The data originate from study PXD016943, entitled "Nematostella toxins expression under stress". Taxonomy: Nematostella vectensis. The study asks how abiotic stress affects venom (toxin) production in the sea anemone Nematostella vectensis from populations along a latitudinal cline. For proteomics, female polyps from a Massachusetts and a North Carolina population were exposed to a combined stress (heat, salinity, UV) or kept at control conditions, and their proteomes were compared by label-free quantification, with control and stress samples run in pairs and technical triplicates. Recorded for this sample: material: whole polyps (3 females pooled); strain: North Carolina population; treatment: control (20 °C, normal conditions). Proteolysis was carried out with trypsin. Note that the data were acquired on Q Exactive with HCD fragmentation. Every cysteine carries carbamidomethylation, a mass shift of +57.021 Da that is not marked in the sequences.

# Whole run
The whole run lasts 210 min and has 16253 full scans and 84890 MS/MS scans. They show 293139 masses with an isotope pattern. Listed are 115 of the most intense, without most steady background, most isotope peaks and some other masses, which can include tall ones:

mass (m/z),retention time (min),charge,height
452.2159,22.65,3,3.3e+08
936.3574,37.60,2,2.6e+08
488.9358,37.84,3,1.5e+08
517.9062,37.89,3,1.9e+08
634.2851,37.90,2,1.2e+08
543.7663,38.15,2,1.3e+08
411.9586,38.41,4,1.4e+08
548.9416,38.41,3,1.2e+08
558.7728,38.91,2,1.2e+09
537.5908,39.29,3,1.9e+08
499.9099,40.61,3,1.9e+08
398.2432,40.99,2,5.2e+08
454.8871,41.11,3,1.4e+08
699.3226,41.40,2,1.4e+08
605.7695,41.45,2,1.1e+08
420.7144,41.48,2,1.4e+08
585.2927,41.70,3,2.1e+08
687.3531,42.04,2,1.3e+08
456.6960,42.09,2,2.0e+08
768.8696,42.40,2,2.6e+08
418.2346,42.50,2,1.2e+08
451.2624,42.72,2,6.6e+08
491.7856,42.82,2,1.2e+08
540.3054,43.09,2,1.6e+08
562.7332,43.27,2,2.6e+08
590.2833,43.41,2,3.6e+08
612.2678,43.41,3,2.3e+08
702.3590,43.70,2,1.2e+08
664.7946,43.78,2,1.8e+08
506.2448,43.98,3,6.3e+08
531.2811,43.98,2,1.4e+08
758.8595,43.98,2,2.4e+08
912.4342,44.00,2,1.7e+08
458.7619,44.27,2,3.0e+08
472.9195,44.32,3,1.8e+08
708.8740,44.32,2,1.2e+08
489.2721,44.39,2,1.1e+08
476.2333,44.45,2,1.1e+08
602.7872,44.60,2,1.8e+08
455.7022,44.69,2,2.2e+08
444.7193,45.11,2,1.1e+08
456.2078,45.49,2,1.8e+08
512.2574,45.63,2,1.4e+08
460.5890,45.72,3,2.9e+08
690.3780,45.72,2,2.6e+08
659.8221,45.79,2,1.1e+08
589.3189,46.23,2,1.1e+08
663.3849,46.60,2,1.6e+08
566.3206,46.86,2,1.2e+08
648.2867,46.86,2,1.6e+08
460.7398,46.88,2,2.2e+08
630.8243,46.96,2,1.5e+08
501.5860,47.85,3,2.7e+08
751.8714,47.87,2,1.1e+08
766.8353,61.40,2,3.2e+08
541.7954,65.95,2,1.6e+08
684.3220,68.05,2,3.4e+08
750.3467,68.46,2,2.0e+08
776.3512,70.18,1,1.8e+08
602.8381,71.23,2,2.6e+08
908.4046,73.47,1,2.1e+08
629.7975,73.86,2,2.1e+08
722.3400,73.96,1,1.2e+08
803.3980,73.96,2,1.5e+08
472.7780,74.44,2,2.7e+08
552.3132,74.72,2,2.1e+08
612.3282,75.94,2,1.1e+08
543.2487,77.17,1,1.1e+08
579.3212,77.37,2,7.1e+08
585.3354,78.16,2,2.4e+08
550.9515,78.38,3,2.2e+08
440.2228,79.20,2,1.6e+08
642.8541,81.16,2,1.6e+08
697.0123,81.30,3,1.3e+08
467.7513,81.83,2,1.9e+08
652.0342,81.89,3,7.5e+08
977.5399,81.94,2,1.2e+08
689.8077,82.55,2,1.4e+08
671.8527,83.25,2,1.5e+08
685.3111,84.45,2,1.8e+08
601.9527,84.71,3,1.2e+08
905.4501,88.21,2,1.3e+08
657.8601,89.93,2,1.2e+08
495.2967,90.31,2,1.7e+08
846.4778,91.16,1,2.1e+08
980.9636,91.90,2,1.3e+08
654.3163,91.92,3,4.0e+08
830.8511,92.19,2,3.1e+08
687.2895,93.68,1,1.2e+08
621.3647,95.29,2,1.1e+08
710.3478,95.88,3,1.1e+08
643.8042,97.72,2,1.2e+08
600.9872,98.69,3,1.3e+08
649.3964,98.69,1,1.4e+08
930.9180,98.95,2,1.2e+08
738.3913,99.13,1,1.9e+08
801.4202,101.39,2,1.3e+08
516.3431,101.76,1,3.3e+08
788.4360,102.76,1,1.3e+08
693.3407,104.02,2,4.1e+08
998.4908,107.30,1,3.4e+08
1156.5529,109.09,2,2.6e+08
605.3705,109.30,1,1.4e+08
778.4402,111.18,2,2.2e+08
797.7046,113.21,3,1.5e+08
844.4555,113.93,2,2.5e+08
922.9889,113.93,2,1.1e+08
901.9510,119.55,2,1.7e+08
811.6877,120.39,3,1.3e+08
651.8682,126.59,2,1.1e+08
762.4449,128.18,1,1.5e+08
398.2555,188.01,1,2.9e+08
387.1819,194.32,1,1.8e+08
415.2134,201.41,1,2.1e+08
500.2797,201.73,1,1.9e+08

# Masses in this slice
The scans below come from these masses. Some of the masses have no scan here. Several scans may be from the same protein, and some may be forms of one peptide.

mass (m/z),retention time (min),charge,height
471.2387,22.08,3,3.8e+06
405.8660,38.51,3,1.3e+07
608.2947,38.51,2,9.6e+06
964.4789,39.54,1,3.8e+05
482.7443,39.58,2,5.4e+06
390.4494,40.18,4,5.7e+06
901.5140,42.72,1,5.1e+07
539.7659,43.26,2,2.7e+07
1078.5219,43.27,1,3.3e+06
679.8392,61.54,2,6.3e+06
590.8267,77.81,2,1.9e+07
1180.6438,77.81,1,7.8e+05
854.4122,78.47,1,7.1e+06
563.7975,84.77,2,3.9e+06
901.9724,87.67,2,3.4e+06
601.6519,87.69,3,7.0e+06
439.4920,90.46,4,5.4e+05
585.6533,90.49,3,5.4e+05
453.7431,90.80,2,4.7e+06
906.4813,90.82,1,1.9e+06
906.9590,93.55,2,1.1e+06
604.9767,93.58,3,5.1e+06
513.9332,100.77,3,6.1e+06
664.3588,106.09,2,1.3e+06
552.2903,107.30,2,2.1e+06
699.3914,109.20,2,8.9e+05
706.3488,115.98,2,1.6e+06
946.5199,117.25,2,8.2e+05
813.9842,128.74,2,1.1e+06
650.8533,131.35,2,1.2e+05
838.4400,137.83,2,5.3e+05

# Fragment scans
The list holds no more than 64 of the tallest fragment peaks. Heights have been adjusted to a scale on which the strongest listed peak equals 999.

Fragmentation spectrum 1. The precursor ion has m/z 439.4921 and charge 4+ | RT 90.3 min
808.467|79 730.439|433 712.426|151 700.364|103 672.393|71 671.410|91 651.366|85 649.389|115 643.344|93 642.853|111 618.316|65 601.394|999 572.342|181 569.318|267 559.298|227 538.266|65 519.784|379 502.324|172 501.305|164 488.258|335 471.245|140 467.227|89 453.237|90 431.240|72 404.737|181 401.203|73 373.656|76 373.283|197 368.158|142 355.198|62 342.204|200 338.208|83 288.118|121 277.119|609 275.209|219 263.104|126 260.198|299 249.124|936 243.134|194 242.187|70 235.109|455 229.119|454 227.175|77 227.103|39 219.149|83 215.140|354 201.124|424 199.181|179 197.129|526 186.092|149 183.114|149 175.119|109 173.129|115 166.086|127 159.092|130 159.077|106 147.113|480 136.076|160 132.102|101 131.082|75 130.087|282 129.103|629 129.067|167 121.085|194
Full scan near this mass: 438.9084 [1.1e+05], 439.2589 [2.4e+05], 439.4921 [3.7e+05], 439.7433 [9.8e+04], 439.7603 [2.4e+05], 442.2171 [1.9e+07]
Fragment annotation:
y1	147.113
y2	275.209
y4	501.305
y5	572.342
y6	671.410
y7	808.467
y7 2+	404.737
y9 2+	519.784
y10 2+	569.318
y11 2+	642.853
y12 2+	700.364
b2	243.134
b4	471.245
b5	618.316
y1-H2O	129.103
y1-NH3	130.087
b3-H2O	338.208
b4-H2O	453.237
a2	215.140
int ILD	342.204
int PEK	355.198
int TEH	368.158
int VTEH	467.227
Peptide call: EILDFVTEHVAPEKK
Probability: 0.99
Next best: none

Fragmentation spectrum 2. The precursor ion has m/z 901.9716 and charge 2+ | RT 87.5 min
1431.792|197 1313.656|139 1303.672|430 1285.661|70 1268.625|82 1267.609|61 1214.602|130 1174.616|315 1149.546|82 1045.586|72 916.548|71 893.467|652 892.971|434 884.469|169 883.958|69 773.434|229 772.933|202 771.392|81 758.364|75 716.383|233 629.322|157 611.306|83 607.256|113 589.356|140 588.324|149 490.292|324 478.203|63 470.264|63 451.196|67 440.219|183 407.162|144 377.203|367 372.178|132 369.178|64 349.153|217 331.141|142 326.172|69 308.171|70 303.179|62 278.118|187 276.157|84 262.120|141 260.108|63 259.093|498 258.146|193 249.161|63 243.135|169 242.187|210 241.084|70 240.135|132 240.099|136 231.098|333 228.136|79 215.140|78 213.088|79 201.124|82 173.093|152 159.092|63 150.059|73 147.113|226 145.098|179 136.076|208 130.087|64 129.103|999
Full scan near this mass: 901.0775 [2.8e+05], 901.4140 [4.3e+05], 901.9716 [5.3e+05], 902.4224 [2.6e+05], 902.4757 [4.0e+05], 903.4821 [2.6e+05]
Fragment annotation:
y1	147.113
y2	276.157
y3	377.203
y4	490.292
y5	589.356
y8	916.548
y9	1045.586
y10	1174.616
y11	1303.672
y12	1431.792
y12 2+	716.383
y13 2+	772.933
b2	259.093
b3	372.178
b5	629.322
b6	758.364
b10	1214.602
b11	1313.656
y1-H2O	129.103
y1-NH3	130.087
y2-H2O	258.146
y11-H2O	1285.661
b2-H2O	241.084
b5-H2O	611.306
a2	231.098
p-H2O 2+	892.971
p-NH3 2+	893.467
int LT	215.140
int IK	242.187
int EI	243.135
y13 2+ M+1	773.434
Peptide call: EEIKEEEDVLVLTEK
Probability: 0.99
Next best: none

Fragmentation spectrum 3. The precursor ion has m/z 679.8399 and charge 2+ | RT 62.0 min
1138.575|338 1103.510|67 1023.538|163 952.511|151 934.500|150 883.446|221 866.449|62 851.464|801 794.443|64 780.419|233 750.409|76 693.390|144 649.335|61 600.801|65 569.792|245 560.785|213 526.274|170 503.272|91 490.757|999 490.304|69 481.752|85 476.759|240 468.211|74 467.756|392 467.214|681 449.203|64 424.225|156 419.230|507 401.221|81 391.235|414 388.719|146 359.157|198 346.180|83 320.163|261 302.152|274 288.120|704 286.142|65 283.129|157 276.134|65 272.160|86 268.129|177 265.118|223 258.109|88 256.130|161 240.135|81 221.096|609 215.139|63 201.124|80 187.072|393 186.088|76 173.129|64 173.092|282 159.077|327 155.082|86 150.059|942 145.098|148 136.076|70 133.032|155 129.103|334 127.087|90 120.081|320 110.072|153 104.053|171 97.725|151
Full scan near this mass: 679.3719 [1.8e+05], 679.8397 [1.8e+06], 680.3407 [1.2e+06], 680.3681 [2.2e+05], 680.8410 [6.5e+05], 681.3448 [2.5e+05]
Fragment annotation:
y1	150.059
y2	221.096
y12 2+	600.801
b2	159.077
b3	256.130
b5	424.225
b8	780.419
b9	851.464
b10	952.511
b10 2+	476.759
b11	1023.538
b12	1138.575
b12 2+	569.792
b7-H2O	649.335
b10-H2O	934.500
b10-H2O 2+	467.756
b11-H2O 2+	503.272
b12-H2O 2+	560.785
int ADA	258.109
int TAD	288.120
int ATAD	359.157
immonium M	104.053
Peptide call: TGPPAKDLATADAM
Probability: 0.99
Next best: none

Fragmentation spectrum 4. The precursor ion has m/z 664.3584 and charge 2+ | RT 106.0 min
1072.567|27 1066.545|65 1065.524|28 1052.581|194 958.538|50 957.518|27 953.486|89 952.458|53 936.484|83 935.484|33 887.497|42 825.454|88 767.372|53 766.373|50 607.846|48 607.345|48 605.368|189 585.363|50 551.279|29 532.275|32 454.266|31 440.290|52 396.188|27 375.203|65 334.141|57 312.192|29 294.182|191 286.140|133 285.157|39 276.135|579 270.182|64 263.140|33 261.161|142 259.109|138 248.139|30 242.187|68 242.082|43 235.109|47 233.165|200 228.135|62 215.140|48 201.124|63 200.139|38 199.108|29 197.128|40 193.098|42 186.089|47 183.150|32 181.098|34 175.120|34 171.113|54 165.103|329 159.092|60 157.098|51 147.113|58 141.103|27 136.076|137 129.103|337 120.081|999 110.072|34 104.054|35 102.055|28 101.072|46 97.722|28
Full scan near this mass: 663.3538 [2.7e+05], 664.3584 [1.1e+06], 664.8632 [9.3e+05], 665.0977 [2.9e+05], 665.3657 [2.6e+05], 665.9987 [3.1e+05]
Fragment annotation:
y2	294.182
y5	605.368
y7	825.454
y9	1052.581
b2	276.135
b3	375.203
y8-NH3	936.484
b2-NH3	259.109
a2	248.139
int PT-CO	171.113
int PT-H2O	181.098
int QG	186.089
int TI-H2O	197.128
int PT	199.108
int QV-CO	200.139
int TI	215.140
int QV	228.135
int IK	242.187
int VQG	285.157
int PTI	312.192
int PTIK	440.290
immonium Q	101.072
immonium F	120.081
immonium Y	136.076
Peptide call: FQVQGYPTIKF
Probability: 0.98
Next best: none

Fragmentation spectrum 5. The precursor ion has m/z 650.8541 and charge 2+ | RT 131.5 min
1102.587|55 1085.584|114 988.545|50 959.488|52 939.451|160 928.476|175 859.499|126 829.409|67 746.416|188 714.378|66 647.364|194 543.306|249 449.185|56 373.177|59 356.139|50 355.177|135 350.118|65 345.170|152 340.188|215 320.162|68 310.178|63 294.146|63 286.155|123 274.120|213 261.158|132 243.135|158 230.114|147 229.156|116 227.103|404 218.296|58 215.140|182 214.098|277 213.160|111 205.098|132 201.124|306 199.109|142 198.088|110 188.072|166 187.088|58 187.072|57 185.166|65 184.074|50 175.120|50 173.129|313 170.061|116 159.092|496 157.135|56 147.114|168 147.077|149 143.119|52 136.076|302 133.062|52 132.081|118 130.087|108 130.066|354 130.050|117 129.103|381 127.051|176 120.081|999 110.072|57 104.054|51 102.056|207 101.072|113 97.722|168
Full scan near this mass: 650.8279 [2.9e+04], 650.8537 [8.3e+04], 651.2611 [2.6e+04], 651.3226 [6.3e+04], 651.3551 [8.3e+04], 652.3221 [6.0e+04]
Fragment annotation:
y1	147.114
y2	261.158
y5	647.364
y6	746.416
y7	859.499
y8	988.545
y9	1085.584
y9 2+	543.306
y1-H2O	129.103
y1-NH3	130.087
b2-H2O	198.088
immonium E	102.056
immonium W	159.092
Peptide call: [+43.0058]-TAPEIVSWLNK
Probability: 0.85
Next best: none

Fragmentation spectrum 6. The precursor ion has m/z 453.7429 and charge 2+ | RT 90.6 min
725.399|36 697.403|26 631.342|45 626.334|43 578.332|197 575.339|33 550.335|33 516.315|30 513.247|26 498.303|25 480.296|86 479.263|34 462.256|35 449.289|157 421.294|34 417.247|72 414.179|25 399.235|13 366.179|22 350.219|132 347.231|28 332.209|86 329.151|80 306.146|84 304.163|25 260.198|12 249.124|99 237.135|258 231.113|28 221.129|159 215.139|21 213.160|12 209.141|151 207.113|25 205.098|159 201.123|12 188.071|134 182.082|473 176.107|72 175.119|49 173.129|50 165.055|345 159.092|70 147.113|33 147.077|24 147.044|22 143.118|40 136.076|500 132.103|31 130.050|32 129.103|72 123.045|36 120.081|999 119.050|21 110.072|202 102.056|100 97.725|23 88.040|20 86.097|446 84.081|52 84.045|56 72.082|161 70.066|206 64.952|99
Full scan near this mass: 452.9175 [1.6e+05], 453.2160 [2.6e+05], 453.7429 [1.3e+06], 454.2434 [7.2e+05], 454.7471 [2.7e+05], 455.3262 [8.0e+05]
Fragment annotation:
y1	182.082
y2	329.151
b2	237.135
b3	350.219
b4	449.289
b5	578.332
b6	725.399
b3-H2O	332.209
a2	209.141
a4	421.294
a5	550.335
a6	697.403
int VL	213.160
immonium V	72.082
immonium E-H2O	84.045
immonium L/I	86.097
immonium E	102.056
immonium H	110.072
immonium F	120.081
immonium Y	136.076
Peptide call: HVLVEFY
Probability: 0.90
Next best: none

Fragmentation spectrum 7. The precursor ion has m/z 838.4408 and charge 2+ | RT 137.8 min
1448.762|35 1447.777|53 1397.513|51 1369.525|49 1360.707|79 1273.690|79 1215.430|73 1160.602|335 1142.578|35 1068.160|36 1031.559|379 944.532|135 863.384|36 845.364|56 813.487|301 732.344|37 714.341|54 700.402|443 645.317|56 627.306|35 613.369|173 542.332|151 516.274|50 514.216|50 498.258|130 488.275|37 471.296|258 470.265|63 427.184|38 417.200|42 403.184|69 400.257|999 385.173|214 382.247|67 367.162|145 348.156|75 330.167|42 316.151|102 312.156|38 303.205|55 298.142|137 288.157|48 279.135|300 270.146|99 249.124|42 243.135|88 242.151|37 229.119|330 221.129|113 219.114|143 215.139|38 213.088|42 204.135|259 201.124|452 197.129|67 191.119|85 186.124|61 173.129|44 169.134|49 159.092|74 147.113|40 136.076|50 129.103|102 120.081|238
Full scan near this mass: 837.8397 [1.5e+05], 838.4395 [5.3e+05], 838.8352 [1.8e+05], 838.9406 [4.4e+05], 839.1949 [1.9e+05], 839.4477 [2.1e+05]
Fragment annotation:
y1	147.113
y2	204.135
y3	303.205
y4	400.257
y5	471.296
y6	542.332
y7	613.369
y8	700.402
y9	813.487
y10	944.532
y11	1031.559
y12	1160.602
y13	1273.690
b2	229.119
b3	316.151
b4	403.184
b5	516.274
b6	645.317
b7	732.344
b8	863.384
y1-H2O	129.103
y2-H2O	186.124
y4-H2O	382.247
b3-H2O	298.142
b4-H2O	385.173
b5-H2O	498.258
b6-H2O	627.306
a2	201.124
a3	288.157
a5	488.275
int PV-CO	169.134
int PV	197.129
int LE-CO	215.139
int LE	243.135
int SLE-H2O	312.156
int SLE	330.167
int SSLE	417.200
Peptide call: DLSSLESMISAAAPVGK
Probability: 0.99
Next best: none

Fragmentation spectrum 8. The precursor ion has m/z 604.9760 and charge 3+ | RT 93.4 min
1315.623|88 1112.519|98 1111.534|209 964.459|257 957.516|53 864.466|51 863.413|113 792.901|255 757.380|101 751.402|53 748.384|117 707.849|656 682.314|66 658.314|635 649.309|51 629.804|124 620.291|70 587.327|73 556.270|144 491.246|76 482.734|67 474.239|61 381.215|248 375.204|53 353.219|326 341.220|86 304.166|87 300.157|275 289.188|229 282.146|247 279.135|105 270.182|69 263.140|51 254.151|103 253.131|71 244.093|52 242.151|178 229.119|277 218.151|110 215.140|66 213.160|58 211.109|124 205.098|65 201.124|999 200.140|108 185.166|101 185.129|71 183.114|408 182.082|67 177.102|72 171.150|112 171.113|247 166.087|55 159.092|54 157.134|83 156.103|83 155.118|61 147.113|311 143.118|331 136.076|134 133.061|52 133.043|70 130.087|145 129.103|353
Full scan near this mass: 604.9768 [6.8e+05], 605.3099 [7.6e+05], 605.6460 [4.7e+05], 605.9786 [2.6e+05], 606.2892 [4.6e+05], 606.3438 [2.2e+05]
Fragment annotation:
y1	147.113
y2	218.151
y3	289.188
y5	491.246
y6	620.291
y7	748.384
y8	863.413
y9	964.459
y9 2+	482.734
y10	1111.534
y10 2+	556.270
y11 2+	629.804
y12	1315.623
y12 2+	658.314
y13 2+	707.849
y14 2+	757.380
y15 2+	792.901
b2	229.119
b3	300.157
y1-H2O	129.103
y1-NH3	130.087
y2-H2O	200.140
y12-H2O 2+	649.309
b2-H2O	211.109
b3-H2O	282.146
b4-H2O	381.215
a2	201.124
int VA-CO	143.118
int VA	171.113
int GF-CO	177.102
int GF	205.098
int VAV	270.182
int VGF	304.166
Peptide call: EVAVVGFFTDKESDAAK
Probability: 0.99
Next best: none

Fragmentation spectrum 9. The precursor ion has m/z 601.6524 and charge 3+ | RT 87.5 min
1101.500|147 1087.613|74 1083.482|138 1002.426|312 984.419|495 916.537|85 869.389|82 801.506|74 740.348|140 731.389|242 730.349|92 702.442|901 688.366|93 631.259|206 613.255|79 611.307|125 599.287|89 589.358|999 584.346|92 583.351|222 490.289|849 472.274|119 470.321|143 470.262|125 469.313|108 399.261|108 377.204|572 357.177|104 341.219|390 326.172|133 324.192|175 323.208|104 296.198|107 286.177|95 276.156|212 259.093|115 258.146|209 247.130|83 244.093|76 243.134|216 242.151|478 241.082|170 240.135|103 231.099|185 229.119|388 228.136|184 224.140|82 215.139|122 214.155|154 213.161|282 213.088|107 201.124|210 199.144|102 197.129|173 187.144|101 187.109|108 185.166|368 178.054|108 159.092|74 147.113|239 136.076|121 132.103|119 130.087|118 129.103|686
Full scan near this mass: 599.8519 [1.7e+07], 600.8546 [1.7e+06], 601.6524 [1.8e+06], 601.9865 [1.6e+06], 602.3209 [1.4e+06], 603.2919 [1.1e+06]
Same neutral mass as scan 2, in a different charge state and at about the same time. Shared peaks include scan 2's b2, y1, y2, y3, y4, y5 and y8.
Fragment annotation:
y1	147.113
y2	276.156
y3	377.204
y4	490.289
y5	589.358
y6	702.442
y7	801.506
y8	916.537
b2	259.093
b8	1002.426
b9	1101.500
y1-H2O	129.103
y1-NH3	130.087
y2-H2O	258.146
y4-H2O	472.274
y5-H2O 2+	286.177
b2-H2O	241.082
b5-H2O	611.307
b6-H2O	740.348
b7-H2O	869.389
b8-H2O	984.419
b9-H2O	1083.482
b10-NH3 2+	599.287
a2	231.099
int VL-CO	185.166
int LT-CO	187.144
int LT-H2O	197.129
int VL	213.161
int LT	215.139
int EI	243.134
Peptide call: EEIKEEEDVLVLTEK
Probability: 0.99
Next best: none

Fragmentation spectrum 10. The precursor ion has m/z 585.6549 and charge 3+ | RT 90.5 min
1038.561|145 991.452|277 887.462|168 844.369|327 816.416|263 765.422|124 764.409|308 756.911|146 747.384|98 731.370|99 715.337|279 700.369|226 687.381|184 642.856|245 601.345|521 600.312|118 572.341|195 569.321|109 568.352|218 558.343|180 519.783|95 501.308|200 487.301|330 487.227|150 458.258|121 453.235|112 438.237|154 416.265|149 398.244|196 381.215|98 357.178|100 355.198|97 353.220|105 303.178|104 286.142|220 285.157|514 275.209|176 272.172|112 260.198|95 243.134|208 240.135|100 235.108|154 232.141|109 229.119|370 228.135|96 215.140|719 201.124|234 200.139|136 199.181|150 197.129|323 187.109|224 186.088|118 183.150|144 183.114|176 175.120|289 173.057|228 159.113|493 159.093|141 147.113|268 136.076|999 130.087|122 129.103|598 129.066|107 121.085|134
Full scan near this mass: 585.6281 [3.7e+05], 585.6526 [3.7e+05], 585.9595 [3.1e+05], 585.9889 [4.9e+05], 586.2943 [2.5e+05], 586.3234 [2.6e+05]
The same neutral mass as scan 1, in a different charge state and at about the same time. The peaks in common include that scan's y1, y2, y4, y5, y9 2+, y10 2+, y11 2+ and y12 2+.
Fragment annotation:
y1	147.113
y2	275.209
y4	501.308
y5	572.341
y9	1038.561
y9 2+	519.783
y10 2+	569.321
y11 2+	642.856
y12 2+	700.369
y13 2+	756.911
b2	243.134
y1-H2O	129.103
y1-NH3	130.087
b4-H2O	453.235
b5-H2O	600.312
a2	215.140
int PEK	355.198
Peptide call: EILDFVTEHVAPEKK
Probability: 0.99
Next best: none
Likely co-fragmented peptide: TRDNIDEFYNALQR (3+, m/z 585.62): y1 175.120, y2 303.178, y3 416.265, b4 487.227, y4 487.301, y5 601.345, b6 715.337, y6 764.409, b8 991.452

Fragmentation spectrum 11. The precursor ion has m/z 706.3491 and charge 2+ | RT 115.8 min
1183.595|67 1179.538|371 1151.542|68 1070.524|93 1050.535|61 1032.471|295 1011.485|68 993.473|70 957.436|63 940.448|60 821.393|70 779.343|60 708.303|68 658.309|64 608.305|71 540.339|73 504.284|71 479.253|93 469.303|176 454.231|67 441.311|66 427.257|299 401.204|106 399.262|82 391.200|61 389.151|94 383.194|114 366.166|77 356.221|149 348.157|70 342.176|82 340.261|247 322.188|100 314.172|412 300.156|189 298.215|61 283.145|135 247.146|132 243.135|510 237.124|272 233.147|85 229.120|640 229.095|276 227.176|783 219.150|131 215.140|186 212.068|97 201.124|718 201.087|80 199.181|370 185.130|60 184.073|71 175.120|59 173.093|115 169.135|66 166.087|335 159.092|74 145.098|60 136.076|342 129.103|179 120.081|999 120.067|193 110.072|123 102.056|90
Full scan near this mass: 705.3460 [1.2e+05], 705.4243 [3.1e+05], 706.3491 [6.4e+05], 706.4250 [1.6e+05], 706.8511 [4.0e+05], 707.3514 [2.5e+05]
Fragment annotation:
y1	120.067
y2	233.147
y8	940.448
y9	1011.485
b2	229.120
b3	300.156
b4	401.204
b7	658.309
b10	1032.471
b11	1179.538
y1-H2O	102.056
y2-H2O	215.140
y9-H2O	993.473
b4-H2O	383.194
b5-H2O	454.231
a2	201.124
a11	1151.542
int ADAM	389.151
int KDF	391.200
int KDFI	504.284
immonium F	120.081
Peptide call: DLATADAMKDFIT
Probability: 0.99
Next best: none

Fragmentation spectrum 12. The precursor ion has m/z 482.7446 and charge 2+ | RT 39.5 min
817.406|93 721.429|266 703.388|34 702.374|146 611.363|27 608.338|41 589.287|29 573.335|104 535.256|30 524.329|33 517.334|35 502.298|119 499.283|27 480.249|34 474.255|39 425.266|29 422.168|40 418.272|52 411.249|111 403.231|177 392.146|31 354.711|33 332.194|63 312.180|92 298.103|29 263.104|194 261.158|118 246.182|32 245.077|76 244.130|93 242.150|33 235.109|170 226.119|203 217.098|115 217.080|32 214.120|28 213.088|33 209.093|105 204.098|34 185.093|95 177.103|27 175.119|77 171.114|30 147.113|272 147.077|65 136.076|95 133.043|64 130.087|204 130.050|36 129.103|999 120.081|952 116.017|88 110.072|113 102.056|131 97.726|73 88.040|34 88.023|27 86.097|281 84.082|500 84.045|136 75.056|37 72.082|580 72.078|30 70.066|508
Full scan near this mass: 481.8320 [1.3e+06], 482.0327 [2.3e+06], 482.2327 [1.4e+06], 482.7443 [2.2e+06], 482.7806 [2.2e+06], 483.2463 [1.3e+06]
Fragment annotation:
y1	147.113
y2	261.158
y3	332.194
y4	403.231
y5	502.298
y6	573.335
y7	702.374
y8	817.406
b2	263.104
b3	392.146
y1-H2O	129.103
y1-NH3	130.087
y2-NH3	244.130
a2	235.109
int AVA	242.150
immonium V	72.082
immonium E-H2O	84.045
immonium K-NH3	84.082
immonium D	88.040
immonium E	102.056
immonium F	120.081
Peptide call: FDEAVAANK
Probability: 0.99
Next best: none

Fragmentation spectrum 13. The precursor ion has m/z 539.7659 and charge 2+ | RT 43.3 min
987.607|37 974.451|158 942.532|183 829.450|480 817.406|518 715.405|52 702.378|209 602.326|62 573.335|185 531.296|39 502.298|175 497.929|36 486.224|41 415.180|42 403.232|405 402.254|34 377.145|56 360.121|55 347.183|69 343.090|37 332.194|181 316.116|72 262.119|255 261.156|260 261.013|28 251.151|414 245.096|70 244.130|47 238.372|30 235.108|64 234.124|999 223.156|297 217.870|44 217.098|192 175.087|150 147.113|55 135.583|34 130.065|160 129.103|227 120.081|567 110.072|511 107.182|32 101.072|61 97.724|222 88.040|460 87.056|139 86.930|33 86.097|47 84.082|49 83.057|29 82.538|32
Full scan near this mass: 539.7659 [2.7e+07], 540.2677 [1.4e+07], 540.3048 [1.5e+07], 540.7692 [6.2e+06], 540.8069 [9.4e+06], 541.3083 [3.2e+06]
Against scan 12, this peptide measures about 114.04 Da heavier. Recurring here: scan 12's y1, y2, y3, y4, y5, y6, y7 and y8. Shifted by that mass: scan 12's b2 to 377.145 (b3 here).
Fragment annotation:
y1	147.113
y2	261.156
y3	332.194
y4	403.232
y5	502.298
y6	573.335
y7	702.378
y8	817.406
b2	262.119
b3	377.145
y1-H2O	129.103
y2-NH3	244.130
b2-NH3	245.096
b3-NH3	360.121
a1	87.056
a2	234.124
int DEA	316.116
int DEAV	415.180
immonium K-NH3	84.082
immonium D	88.040
immonium F	120.081
Peptide call: NFDEAVAANK
Probability: 0.99
Next best: none

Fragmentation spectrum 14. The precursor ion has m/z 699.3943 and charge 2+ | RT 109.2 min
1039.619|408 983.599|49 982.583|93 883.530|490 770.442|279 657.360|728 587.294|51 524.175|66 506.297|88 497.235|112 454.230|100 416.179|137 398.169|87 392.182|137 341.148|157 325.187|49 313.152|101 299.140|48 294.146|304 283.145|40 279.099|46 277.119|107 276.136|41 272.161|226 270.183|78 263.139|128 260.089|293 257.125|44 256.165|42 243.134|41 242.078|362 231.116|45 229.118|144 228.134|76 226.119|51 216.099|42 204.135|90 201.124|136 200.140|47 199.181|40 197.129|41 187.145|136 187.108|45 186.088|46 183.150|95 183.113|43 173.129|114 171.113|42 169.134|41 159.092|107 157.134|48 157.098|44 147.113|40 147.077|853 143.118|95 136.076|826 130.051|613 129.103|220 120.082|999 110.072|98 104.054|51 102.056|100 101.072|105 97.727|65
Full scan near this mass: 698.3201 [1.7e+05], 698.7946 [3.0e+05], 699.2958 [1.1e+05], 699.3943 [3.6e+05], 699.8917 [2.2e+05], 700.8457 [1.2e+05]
Fragment annotation:
y1	147.113
y2	204.135
y6	657.360
y7	770.442
y8	883.530
y10	1039.619
b3	260.089
b5	416.179
y1-H2O	129.103
y2-NH3	187.108
b3-H2O	242.078
b4-H2O	341.148
b5-H2O	398.169
b6-H2O	497.235
int VGV	256.165
int GVL	270.183
int LPN	325.187
int PNLE	454.230
immonium E	102.056
Peptide call: DGSVGVLLPNLEGK
Probability: 0.99
Next best: none

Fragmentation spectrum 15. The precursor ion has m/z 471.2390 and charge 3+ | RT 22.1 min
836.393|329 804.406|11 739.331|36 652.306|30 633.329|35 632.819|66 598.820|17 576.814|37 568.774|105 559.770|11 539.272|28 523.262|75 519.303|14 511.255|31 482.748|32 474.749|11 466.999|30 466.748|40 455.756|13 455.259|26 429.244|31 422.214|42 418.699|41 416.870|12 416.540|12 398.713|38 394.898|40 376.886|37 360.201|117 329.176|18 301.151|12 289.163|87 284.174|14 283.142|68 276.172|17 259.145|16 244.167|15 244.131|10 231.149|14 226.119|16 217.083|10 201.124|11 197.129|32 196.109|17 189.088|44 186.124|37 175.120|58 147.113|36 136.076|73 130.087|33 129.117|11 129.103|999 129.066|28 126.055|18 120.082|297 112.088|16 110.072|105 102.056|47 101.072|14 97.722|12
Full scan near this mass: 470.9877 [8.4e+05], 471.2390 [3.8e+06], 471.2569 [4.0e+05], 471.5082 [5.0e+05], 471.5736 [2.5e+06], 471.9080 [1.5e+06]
Fragment annotation:
y1	175.120
y3	289.163
y4	360.201
y5	523.262
y6	652.306
y7	739.331
y8	836.393
y8 2+	418.699
y9 2+	482.748
y10 2+	511.255
y11 2+	568.774
y12 2+	632.819
y12 3+	422.214
b2	276.172
y11-H2O 2+	559.770
b2-NH3	259.145
int AG-CO	101.072
int AG	129.066
int GK	186.124
int SE-CO	189.088
int SE	217.083
int KD	244.131
int KDG	301.151
int KDGK	429.244
immonium E	102.056
immonium R-NH3	112.088
immonium F	120.082
immonium Y	136.076
Peptide call: FKDGKPSEYAGGR
Probability: 0.99
Next best: none

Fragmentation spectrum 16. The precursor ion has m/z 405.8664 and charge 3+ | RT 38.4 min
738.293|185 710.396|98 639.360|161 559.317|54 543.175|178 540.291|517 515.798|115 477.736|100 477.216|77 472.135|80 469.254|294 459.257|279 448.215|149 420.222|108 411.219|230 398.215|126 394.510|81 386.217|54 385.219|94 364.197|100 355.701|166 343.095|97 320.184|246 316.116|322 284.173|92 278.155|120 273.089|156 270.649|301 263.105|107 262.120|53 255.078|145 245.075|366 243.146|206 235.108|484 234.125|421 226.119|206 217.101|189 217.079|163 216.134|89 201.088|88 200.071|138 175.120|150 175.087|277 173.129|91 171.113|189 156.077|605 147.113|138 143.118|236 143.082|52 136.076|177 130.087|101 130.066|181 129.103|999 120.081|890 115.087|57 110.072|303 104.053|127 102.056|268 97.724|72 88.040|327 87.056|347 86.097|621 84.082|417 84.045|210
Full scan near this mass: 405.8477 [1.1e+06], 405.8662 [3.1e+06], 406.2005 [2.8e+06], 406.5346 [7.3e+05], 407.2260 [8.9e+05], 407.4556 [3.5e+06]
Compared with scan 13, this peptide measures about 137.06 Da heavier. The peaks in common include scan 13's b2. Moved by the same mass: that scan's y1 to 284.173 (y2 here), y2 to 398.215 (y3 here), y3 to 469.254 (y4 here), y4 to 540.291 (y5 here), y5 to 639.360 (y6 here).
Fragment annotation:
y1	156.077
y2	284.173
y3	398.215
y4	469.254
y5	540.291
y5 2+	270.649
y6	639.360
y6 2+	320.184
y7	710.396
y7 2+	355.701
y8 2+	420.222
y9 2+	477.736
b2	262.120
y8-H2O 2+	411.219
a1	87.056
a2	234.125
int DEA	316.116
int AANK	385.219
immonium E-H2O	84.045
immonium K-NH3	84.082
immonium D	88.040
immonium E	102.056
immonium H	110.072
immonium F	120.081
Peptide call: NFDEAVAANKH
Probability: 0.99
Next best: none

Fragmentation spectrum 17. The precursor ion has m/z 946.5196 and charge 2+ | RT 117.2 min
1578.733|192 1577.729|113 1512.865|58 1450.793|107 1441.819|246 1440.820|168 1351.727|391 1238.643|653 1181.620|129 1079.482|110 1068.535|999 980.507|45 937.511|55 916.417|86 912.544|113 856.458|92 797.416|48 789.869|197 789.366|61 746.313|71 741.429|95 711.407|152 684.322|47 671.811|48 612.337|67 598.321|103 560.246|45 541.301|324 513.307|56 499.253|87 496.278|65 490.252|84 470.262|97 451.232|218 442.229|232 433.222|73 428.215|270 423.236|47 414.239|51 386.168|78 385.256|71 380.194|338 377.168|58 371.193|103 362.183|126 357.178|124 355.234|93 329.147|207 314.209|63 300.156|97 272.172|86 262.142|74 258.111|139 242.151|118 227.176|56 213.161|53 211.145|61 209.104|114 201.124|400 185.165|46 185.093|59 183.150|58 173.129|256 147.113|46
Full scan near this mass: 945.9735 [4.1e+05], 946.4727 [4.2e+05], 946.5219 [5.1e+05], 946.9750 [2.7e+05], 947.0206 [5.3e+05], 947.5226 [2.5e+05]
Fragment annotation:
y2	272.172
y3	385.256
y7	741.429
y8	856.458
y10	1068.535
y11	1181.620
y12	1238.643
y13	1351.727
y14	1450.793
b3	300.156
b4	371.193
b5	442.229
b6	541.301
b8	711.407
a5	414.239
a6	513.307
p-H2O 2+	937.511
int IP-CO	183.150
int VI-CO	185.165
int IP	211.145
int VI	213.161
int AAV	242.151
int ADA	258.111
int ADAA	329.147
int AAVI	355.234
int DAAV	357.178
Peptide call: IADAAVIGIPDDVAGELPR
Probability: 0.99
Next best: none

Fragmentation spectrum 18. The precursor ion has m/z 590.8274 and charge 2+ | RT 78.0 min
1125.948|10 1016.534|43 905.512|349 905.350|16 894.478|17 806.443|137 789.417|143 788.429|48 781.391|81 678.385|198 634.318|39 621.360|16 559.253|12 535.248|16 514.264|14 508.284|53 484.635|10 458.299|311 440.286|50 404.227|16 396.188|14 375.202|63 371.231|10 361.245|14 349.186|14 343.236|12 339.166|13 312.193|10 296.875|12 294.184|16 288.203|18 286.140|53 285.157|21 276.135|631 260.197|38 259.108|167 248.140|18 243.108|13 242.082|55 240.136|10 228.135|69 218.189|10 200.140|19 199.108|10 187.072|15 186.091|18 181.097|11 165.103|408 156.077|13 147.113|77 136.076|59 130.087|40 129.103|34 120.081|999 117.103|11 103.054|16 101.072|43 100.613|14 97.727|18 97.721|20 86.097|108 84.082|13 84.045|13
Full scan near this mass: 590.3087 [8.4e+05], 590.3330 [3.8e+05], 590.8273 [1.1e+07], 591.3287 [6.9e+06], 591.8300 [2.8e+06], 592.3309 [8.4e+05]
Relative to scan 4, this peptide measures about 147.06 Da lighter. The peaks in common include scan 4's b2 and b3. Moved by the same mass: scan 4's y5 to 458.299 (y4 here), y7 to 678.385 (y6 here), y9 to 905.512 (y8 here).
Fragment annotation:
y1	147.113
y2	260.197
y3	361.245
y4	458.299
y5	621.360
y6	678.385
y7	806.443
y8	905.512
b2	276.135
b3	375.202
y1-H2O	129.103
y1-NH3	130.087
y3-H2O	343.236
y4-H2O	440.286
y7-H2O	788.429
y7-NH3	789.417
y9-H2O 2+	508.284
b2-NH3	259.108
a2	248.140
int PT-H2O	181.097
int PT	199.108
int QV-CO	200.140
int QV	228.135
int VQG	285.157
int PTI-H2O	294.184
int PTI	312.193
immonium Q-NH3	84.045
immonium K-NH3	84.082
immonium L/I	86.097
immonium Q	101.072
immonium F	120.081
immonium Y	136.076
Peptide call: FQVQGYPTIK
Probability: 0.99
Next best: none

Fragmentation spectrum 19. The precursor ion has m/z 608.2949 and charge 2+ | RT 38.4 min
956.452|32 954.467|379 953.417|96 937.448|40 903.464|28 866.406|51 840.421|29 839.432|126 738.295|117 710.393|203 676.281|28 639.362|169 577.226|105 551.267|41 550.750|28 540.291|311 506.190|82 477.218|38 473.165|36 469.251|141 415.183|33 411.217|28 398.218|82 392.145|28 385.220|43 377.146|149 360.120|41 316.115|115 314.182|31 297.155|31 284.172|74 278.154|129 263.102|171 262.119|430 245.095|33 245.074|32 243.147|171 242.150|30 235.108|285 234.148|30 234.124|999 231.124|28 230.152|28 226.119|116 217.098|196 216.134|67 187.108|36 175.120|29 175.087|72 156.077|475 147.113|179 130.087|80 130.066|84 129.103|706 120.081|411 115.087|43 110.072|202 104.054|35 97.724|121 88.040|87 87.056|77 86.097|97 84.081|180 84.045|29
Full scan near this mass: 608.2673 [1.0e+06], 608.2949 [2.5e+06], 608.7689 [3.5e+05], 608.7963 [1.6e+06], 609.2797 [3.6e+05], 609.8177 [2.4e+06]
Same neutral mass as scan 16, in a different charge state and at about the same time. Recurring here: scan 16's b2, y1, y2, y3, y4, y5, y6 and y7.
Fragment annotation:
y1	156.077
y2	284.172
y3	398.218
y4	469.251
y5	540.291
y6	639.362
y7	710.393
y8	839.432
y9	954.467
y10 2+	551.267
b2	262.119
b3	377.146
b4	506.190
b5	577.226
y8-H2O 2+	411.217
y9-NH3	937.448
b2-NH3	245.095
b3-NH3	360.120
a1	87.056
a2	234.124
int FD-CO	235.108
int AVA	242.150
int NK	243.147
int FD	263.102
int ANK	314.182
int DEA	316.115
int AANK	385.220
int FDE	392.145
int DEAV	415.183
immonium E-H2O	84.045
immonium K-NH3	84.081
immonium D	88.040
immonium H	110.072
immonium F	120.081
Peptide call: NFDEAVAANKH
Probability: 0.99
Next best: none

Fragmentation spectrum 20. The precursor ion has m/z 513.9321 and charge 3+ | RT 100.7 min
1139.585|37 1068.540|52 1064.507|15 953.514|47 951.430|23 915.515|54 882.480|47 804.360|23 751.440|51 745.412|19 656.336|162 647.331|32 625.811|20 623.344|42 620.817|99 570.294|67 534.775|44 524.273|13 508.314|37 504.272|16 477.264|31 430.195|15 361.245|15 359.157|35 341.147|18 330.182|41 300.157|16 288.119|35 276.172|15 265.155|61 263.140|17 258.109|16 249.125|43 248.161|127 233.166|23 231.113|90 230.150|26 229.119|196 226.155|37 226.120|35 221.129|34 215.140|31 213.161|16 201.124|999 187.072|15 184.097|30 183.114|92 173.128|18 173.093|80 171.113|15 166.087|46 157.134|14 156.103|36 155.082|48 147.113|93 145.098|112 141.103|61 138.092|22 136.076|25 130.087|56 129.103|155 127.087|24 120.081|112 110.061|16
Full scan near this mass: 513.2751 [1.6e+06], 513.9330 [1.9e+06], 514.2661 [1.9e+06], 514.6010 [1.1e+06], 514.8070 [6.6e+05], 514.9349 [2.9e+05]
Relative to scan 11, this peptide measures about 128.09 Da heavier. Recurring here: scan 11's b2 and b3. Shifted by that mass: that scan's y1 to 248.161 (y2 here), y2 to 361.245 (y3 here), y8 to 1068.540 (y9 here), y9 to 1139.585 (y10 here).
Fragment annotation:
y1	147.113
y2	248.161
y3	361.245
y4	508.314
y5	623.344
y6	751.440
y7	882.480
y8	953.514
y8 2+	477.264
y9	1068.540
y9 2+	534.775
y10	1139.585
y10 2+	570.294
y11 2+	620.817
y12 2+	656.336
b2	229.119
b3	300.157
y1-H2O	129.103
y1-NH3	130.087
y2-H2O	230.150
y12-H2O 2+	647.331
a2	201.124
int AT-CO	145.098
int AT-H2O	155.082
int AT	173.093
int AD	187.072
int IT	215.140
int ADA	258.109
int TAD	288.119
int ATAD	359.157
immonium F	120.081
Peptide call: DLATADAMKDFITK
Probability: 0.99
Next best: none

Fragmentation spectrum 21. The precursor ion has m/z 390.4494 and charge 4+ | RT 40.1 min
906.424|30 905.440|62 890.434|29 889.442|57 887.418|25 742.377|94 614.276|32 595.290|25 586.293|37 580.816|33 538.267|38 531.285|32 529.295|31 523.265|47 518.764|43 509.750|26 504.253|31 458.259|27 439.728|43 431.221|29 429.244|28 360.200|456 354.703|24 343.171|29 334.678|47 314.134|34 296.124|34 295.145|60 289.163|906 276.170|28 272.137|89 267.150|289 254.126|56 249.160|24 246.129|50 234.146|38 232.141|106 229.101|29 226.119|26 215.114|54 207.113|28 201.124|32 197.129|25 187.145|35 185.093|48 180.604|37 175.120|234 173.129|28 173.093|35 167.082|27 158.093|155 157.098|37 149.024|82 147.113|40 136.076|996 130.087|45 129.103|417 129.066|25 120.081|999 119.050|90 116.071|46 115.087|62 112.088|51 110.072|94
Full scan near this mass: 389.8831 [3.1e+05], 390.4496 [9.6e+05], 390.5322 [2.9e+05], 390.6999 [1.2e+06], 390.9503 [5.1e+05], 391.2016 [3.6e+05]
Compared with scan 15, this peptide measures about 147.07 Da heavier. Recurring here: scan 15's y1, y3, y4 and y5.
Fragment annotation:
y1	175.120
y2	232.141
y3	289.163
y4	360.200
y4 2+	180.604
y5	523.265
b2	295.145
b4	538.267
b5	595.290
b9 2+	518.764
y1-NH3	158.093
y2-NH3	215.114
y3-NH3	272.137
y4-NH3	343.171
b9-H2O 2+	509.750
a2	267.150
int AG	129.066
int PS-CO	157.098
int PS-H2O	167.082
int PS	185.093
int FK	276.170
int PSE-H2O	296.124
int PSE	314.134
int KDGK	429.244
immonium R-NH3	112.088
immonium F	120.081
immonium Y	136.076
Peptide call: FFKDGKPSEYAGGR
Probability: 0.99
Next best: none

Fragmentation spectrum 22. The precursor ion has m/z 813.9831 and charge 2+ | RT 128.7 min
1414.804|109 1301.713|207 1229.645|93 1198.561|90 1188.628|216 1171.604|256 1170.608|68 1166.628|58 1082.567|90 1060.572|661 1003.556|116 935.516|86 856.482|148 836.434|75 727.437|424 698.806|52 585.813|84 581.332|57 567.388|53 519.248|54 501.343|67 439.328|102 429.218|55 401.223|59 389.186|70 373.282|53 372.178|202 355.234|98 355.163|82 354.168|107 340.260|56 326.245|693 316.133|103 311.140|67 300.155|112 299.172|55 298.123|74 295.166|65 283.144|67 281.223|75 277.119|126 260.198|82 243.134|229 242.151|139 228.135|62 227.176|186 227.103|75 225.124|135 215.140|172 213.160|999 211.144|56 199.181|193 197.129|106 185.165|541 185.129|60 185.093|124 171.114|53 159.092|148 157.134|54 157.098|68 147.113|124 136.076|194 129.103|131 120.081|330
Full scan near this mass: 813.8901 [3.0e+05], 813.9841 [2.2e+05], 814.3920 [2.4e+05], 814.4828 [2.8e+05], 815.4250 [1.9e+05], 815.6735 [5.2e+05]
Fragment annotation:
y1	147.113
y2	260.198
y3	373.282
y4	501.343
y6	727.437
y7	856.482
y8	1003.556
y9	1060.572
y10	1188.628
y11	1301.713
y12	1414.804
b2	213.160
b3	326.245
b4	439.328
b5	567.388
y1-H2O	129.103
y10-NH3	1171.604
y10-H2O 2+	585.813
a2	185.165
int IL-CO	199.181
int EP	227.103
int IL	227.176
int LQ	242.151
int FE	277.119
int LQG	299.172
int ILL	340.260
int PEQ	355.163
int LLQ	355.234
int PEQLL	581.332
immonium F	120.081
Peptide call: VILLQGFEPEQLLK
Probability: 0.99
Next best: none

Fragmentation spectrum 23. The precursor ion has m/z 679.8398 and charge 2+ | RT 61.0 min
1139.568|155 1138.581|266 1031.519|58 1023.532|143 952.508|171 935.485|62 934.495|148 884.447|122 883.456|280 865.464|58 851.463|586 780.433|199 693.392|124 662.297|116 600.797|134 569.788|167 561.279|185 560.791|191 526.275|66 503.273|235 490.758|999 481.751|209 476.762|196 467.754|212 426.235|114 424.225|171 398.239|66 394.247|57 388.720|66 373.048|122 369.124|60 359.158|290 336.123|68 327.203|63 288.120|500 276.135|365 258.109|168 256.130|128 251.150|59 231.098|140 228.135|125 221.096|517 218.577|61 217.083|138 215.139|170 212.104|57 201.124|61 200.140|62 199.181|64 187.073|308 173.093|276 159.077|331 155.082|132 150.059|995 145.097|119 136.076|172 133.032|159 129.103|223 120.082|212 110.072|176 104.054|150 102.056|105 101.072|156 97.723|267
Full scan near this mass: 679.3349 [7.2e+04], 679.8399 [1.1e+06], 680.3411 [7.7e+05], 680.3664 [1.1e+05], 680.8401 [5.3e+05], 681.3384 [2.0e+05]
The same precursor as scan 3. The peaks in common include that scan's b9, b10, b10 2+, b12, b12 2+, y1, y2 and y12 2+.
Fragment annotation:
y1	150.059
y2	221.096
y3	336.123
y12 2+	600.797
b2	159.077
b3	256.130
b5	424.225
b8	780.433
b9	851.463
b9 2+	426.235
b10	952.508
b10 2+	476.762
b12	1138.581
b12 2+	569.788
b10-H2O	934.495
b10-NH3	935.485
b10-H2O 2+	467.754
b11-H2O 2+	503.273
b12-H2O 2+	560.791
b12-NH3 2+	561.279
a3	228.135
int AT-CO	145.097
int GP	155.082
int AT	173.093
int AD	187.073
int AK	200.140
int ADA	258.109
int TAD	288.120
int ATAD	359.158
int PPAK	394.247
immonium M	104.054
Peptide call: TGPPAKDLATADAM
Probability: 0.99
Next best: none

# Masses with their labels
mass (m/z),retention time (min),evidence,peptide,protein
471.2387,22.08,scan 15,FKDGKPSEYAGGR,Protein disulfide-isomerase (A7SHH5)
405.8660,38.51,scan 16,NFDEAVAANKH,Protein disulfide-isomerase (A7SHH5)
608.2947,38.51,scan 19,NFDEAVAANKH,Protein disulfide-isomerase (A7SHH5)
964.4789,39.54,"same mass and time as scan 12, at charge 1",FDEAVAANK,Protein disulfide-isomerase (A7SHH5)
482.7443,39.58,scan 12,FDEAVAANK,Protein disulfide-isomerase (A7SHH5)
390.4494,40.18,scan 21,FFKDGKPSEYAGGR,Protein disulfide-isomerase (A7SHH5)
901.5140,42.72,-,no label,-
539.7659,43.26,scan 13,NFDEAVAANK,Protein disulfide-isomerase (A7SHH5)
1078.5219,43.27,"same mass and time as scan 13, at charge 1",NFDEAVAANK,Protein disulfide-isomerase (A7SHH5)
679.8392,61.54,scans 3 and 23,TGPPAKDLATADAM,Protein disulfide-isomerase (A7SHH5)
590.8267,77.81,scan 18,FQVQGYPTIK,Protein disulfide-isomerase (A7SHH5)
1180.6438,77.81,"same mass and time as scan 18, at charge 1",FQVQGYPTIK,Protein disulfide-isomerase (A7SHH5)
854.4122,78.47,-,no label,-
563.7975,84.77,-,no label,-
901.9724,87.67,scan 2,EEIKEEEDVLVLTEK,Protein disulfide-isomerase (A7SHH5)
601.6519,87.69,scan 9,EEIKEEEDVLVLTEK,Protein disulfide-isomerase (A7SHH5)
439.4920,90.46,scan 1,EILDFVTEHVAPEKK,Luciferin 4-monooxygenase (A7SDT0)
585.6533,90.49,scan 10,EILDFVTEHVAPEKK,Luciferin 4-monooxygenase (A7SDT0)
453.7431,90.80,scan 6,HVLVEFY,Protein disulfide-isomerase (A7SHH5)
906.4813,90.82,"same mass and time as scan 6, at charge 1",HVLVEFY,Protein disulfide-isomerase (A7SHH5)
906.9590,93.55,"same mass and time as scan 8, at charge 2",EVAVVGFFTDKESDAAK,Protein disulfide-isomerase (A7SHH5)
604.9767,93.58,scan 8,EVAVVGFFTDKESDAAK,Protein disulfide-isomerase (A7SHH5)
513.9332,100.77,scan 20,DLATADAMKDFITK,Protein disulfide-isomerase (A7SHH5)
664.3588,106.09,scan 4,FQVQGYPTIKF,Protein disulfide-isomerase (A7SHH5)
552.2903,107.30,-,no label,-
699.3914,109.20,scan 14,DGSVGVLLPNLEGK,Luciferin 4-monooxygenase (A7SDT0)
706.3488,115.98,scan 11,DLATADAMKDFIT,Protein disulfide-isomerase (A7SHH5)
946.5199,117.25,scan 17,IADAAVIGIPDDVAGELPR,Luciferin 4-monooxygenase (A7SDT0)
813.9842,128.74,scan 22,VILLQGFEPEQLLK,Luciferin 4-monooxygenase (A7SDT0)
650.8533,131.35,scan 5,[+43.0058]-TAPEIVSWLNK,Protein disulfide-isomerase (A7SHH5)
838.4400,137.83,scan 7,DLSSLESMISAAAPVGK,Luciferin 4-monooxygenase (A7SDT0)

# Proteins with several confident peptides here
- Scans 1, 7, 10, 14, 17 and 22: 5 peptides of Luciferin 4-monooxygenase (NEMVEDRAFT_v1g114506, A7SDT0). These scans cover residues 243-256, 286-302, 343-356, 448-466 and 479-493 of its 524 residues.
- Scans 2, 3, 4, 5, 6, 8, 9, 11, 12, 13, 15, 16, 18, 19, 20, 21 and 23: 14 peptides of Protein disulfide-isomerase (NEMVEDRAFT_v1g118540, A7SHH5). These scans cover residues 18-49, 94-128 and 130-166 of its 481 residues.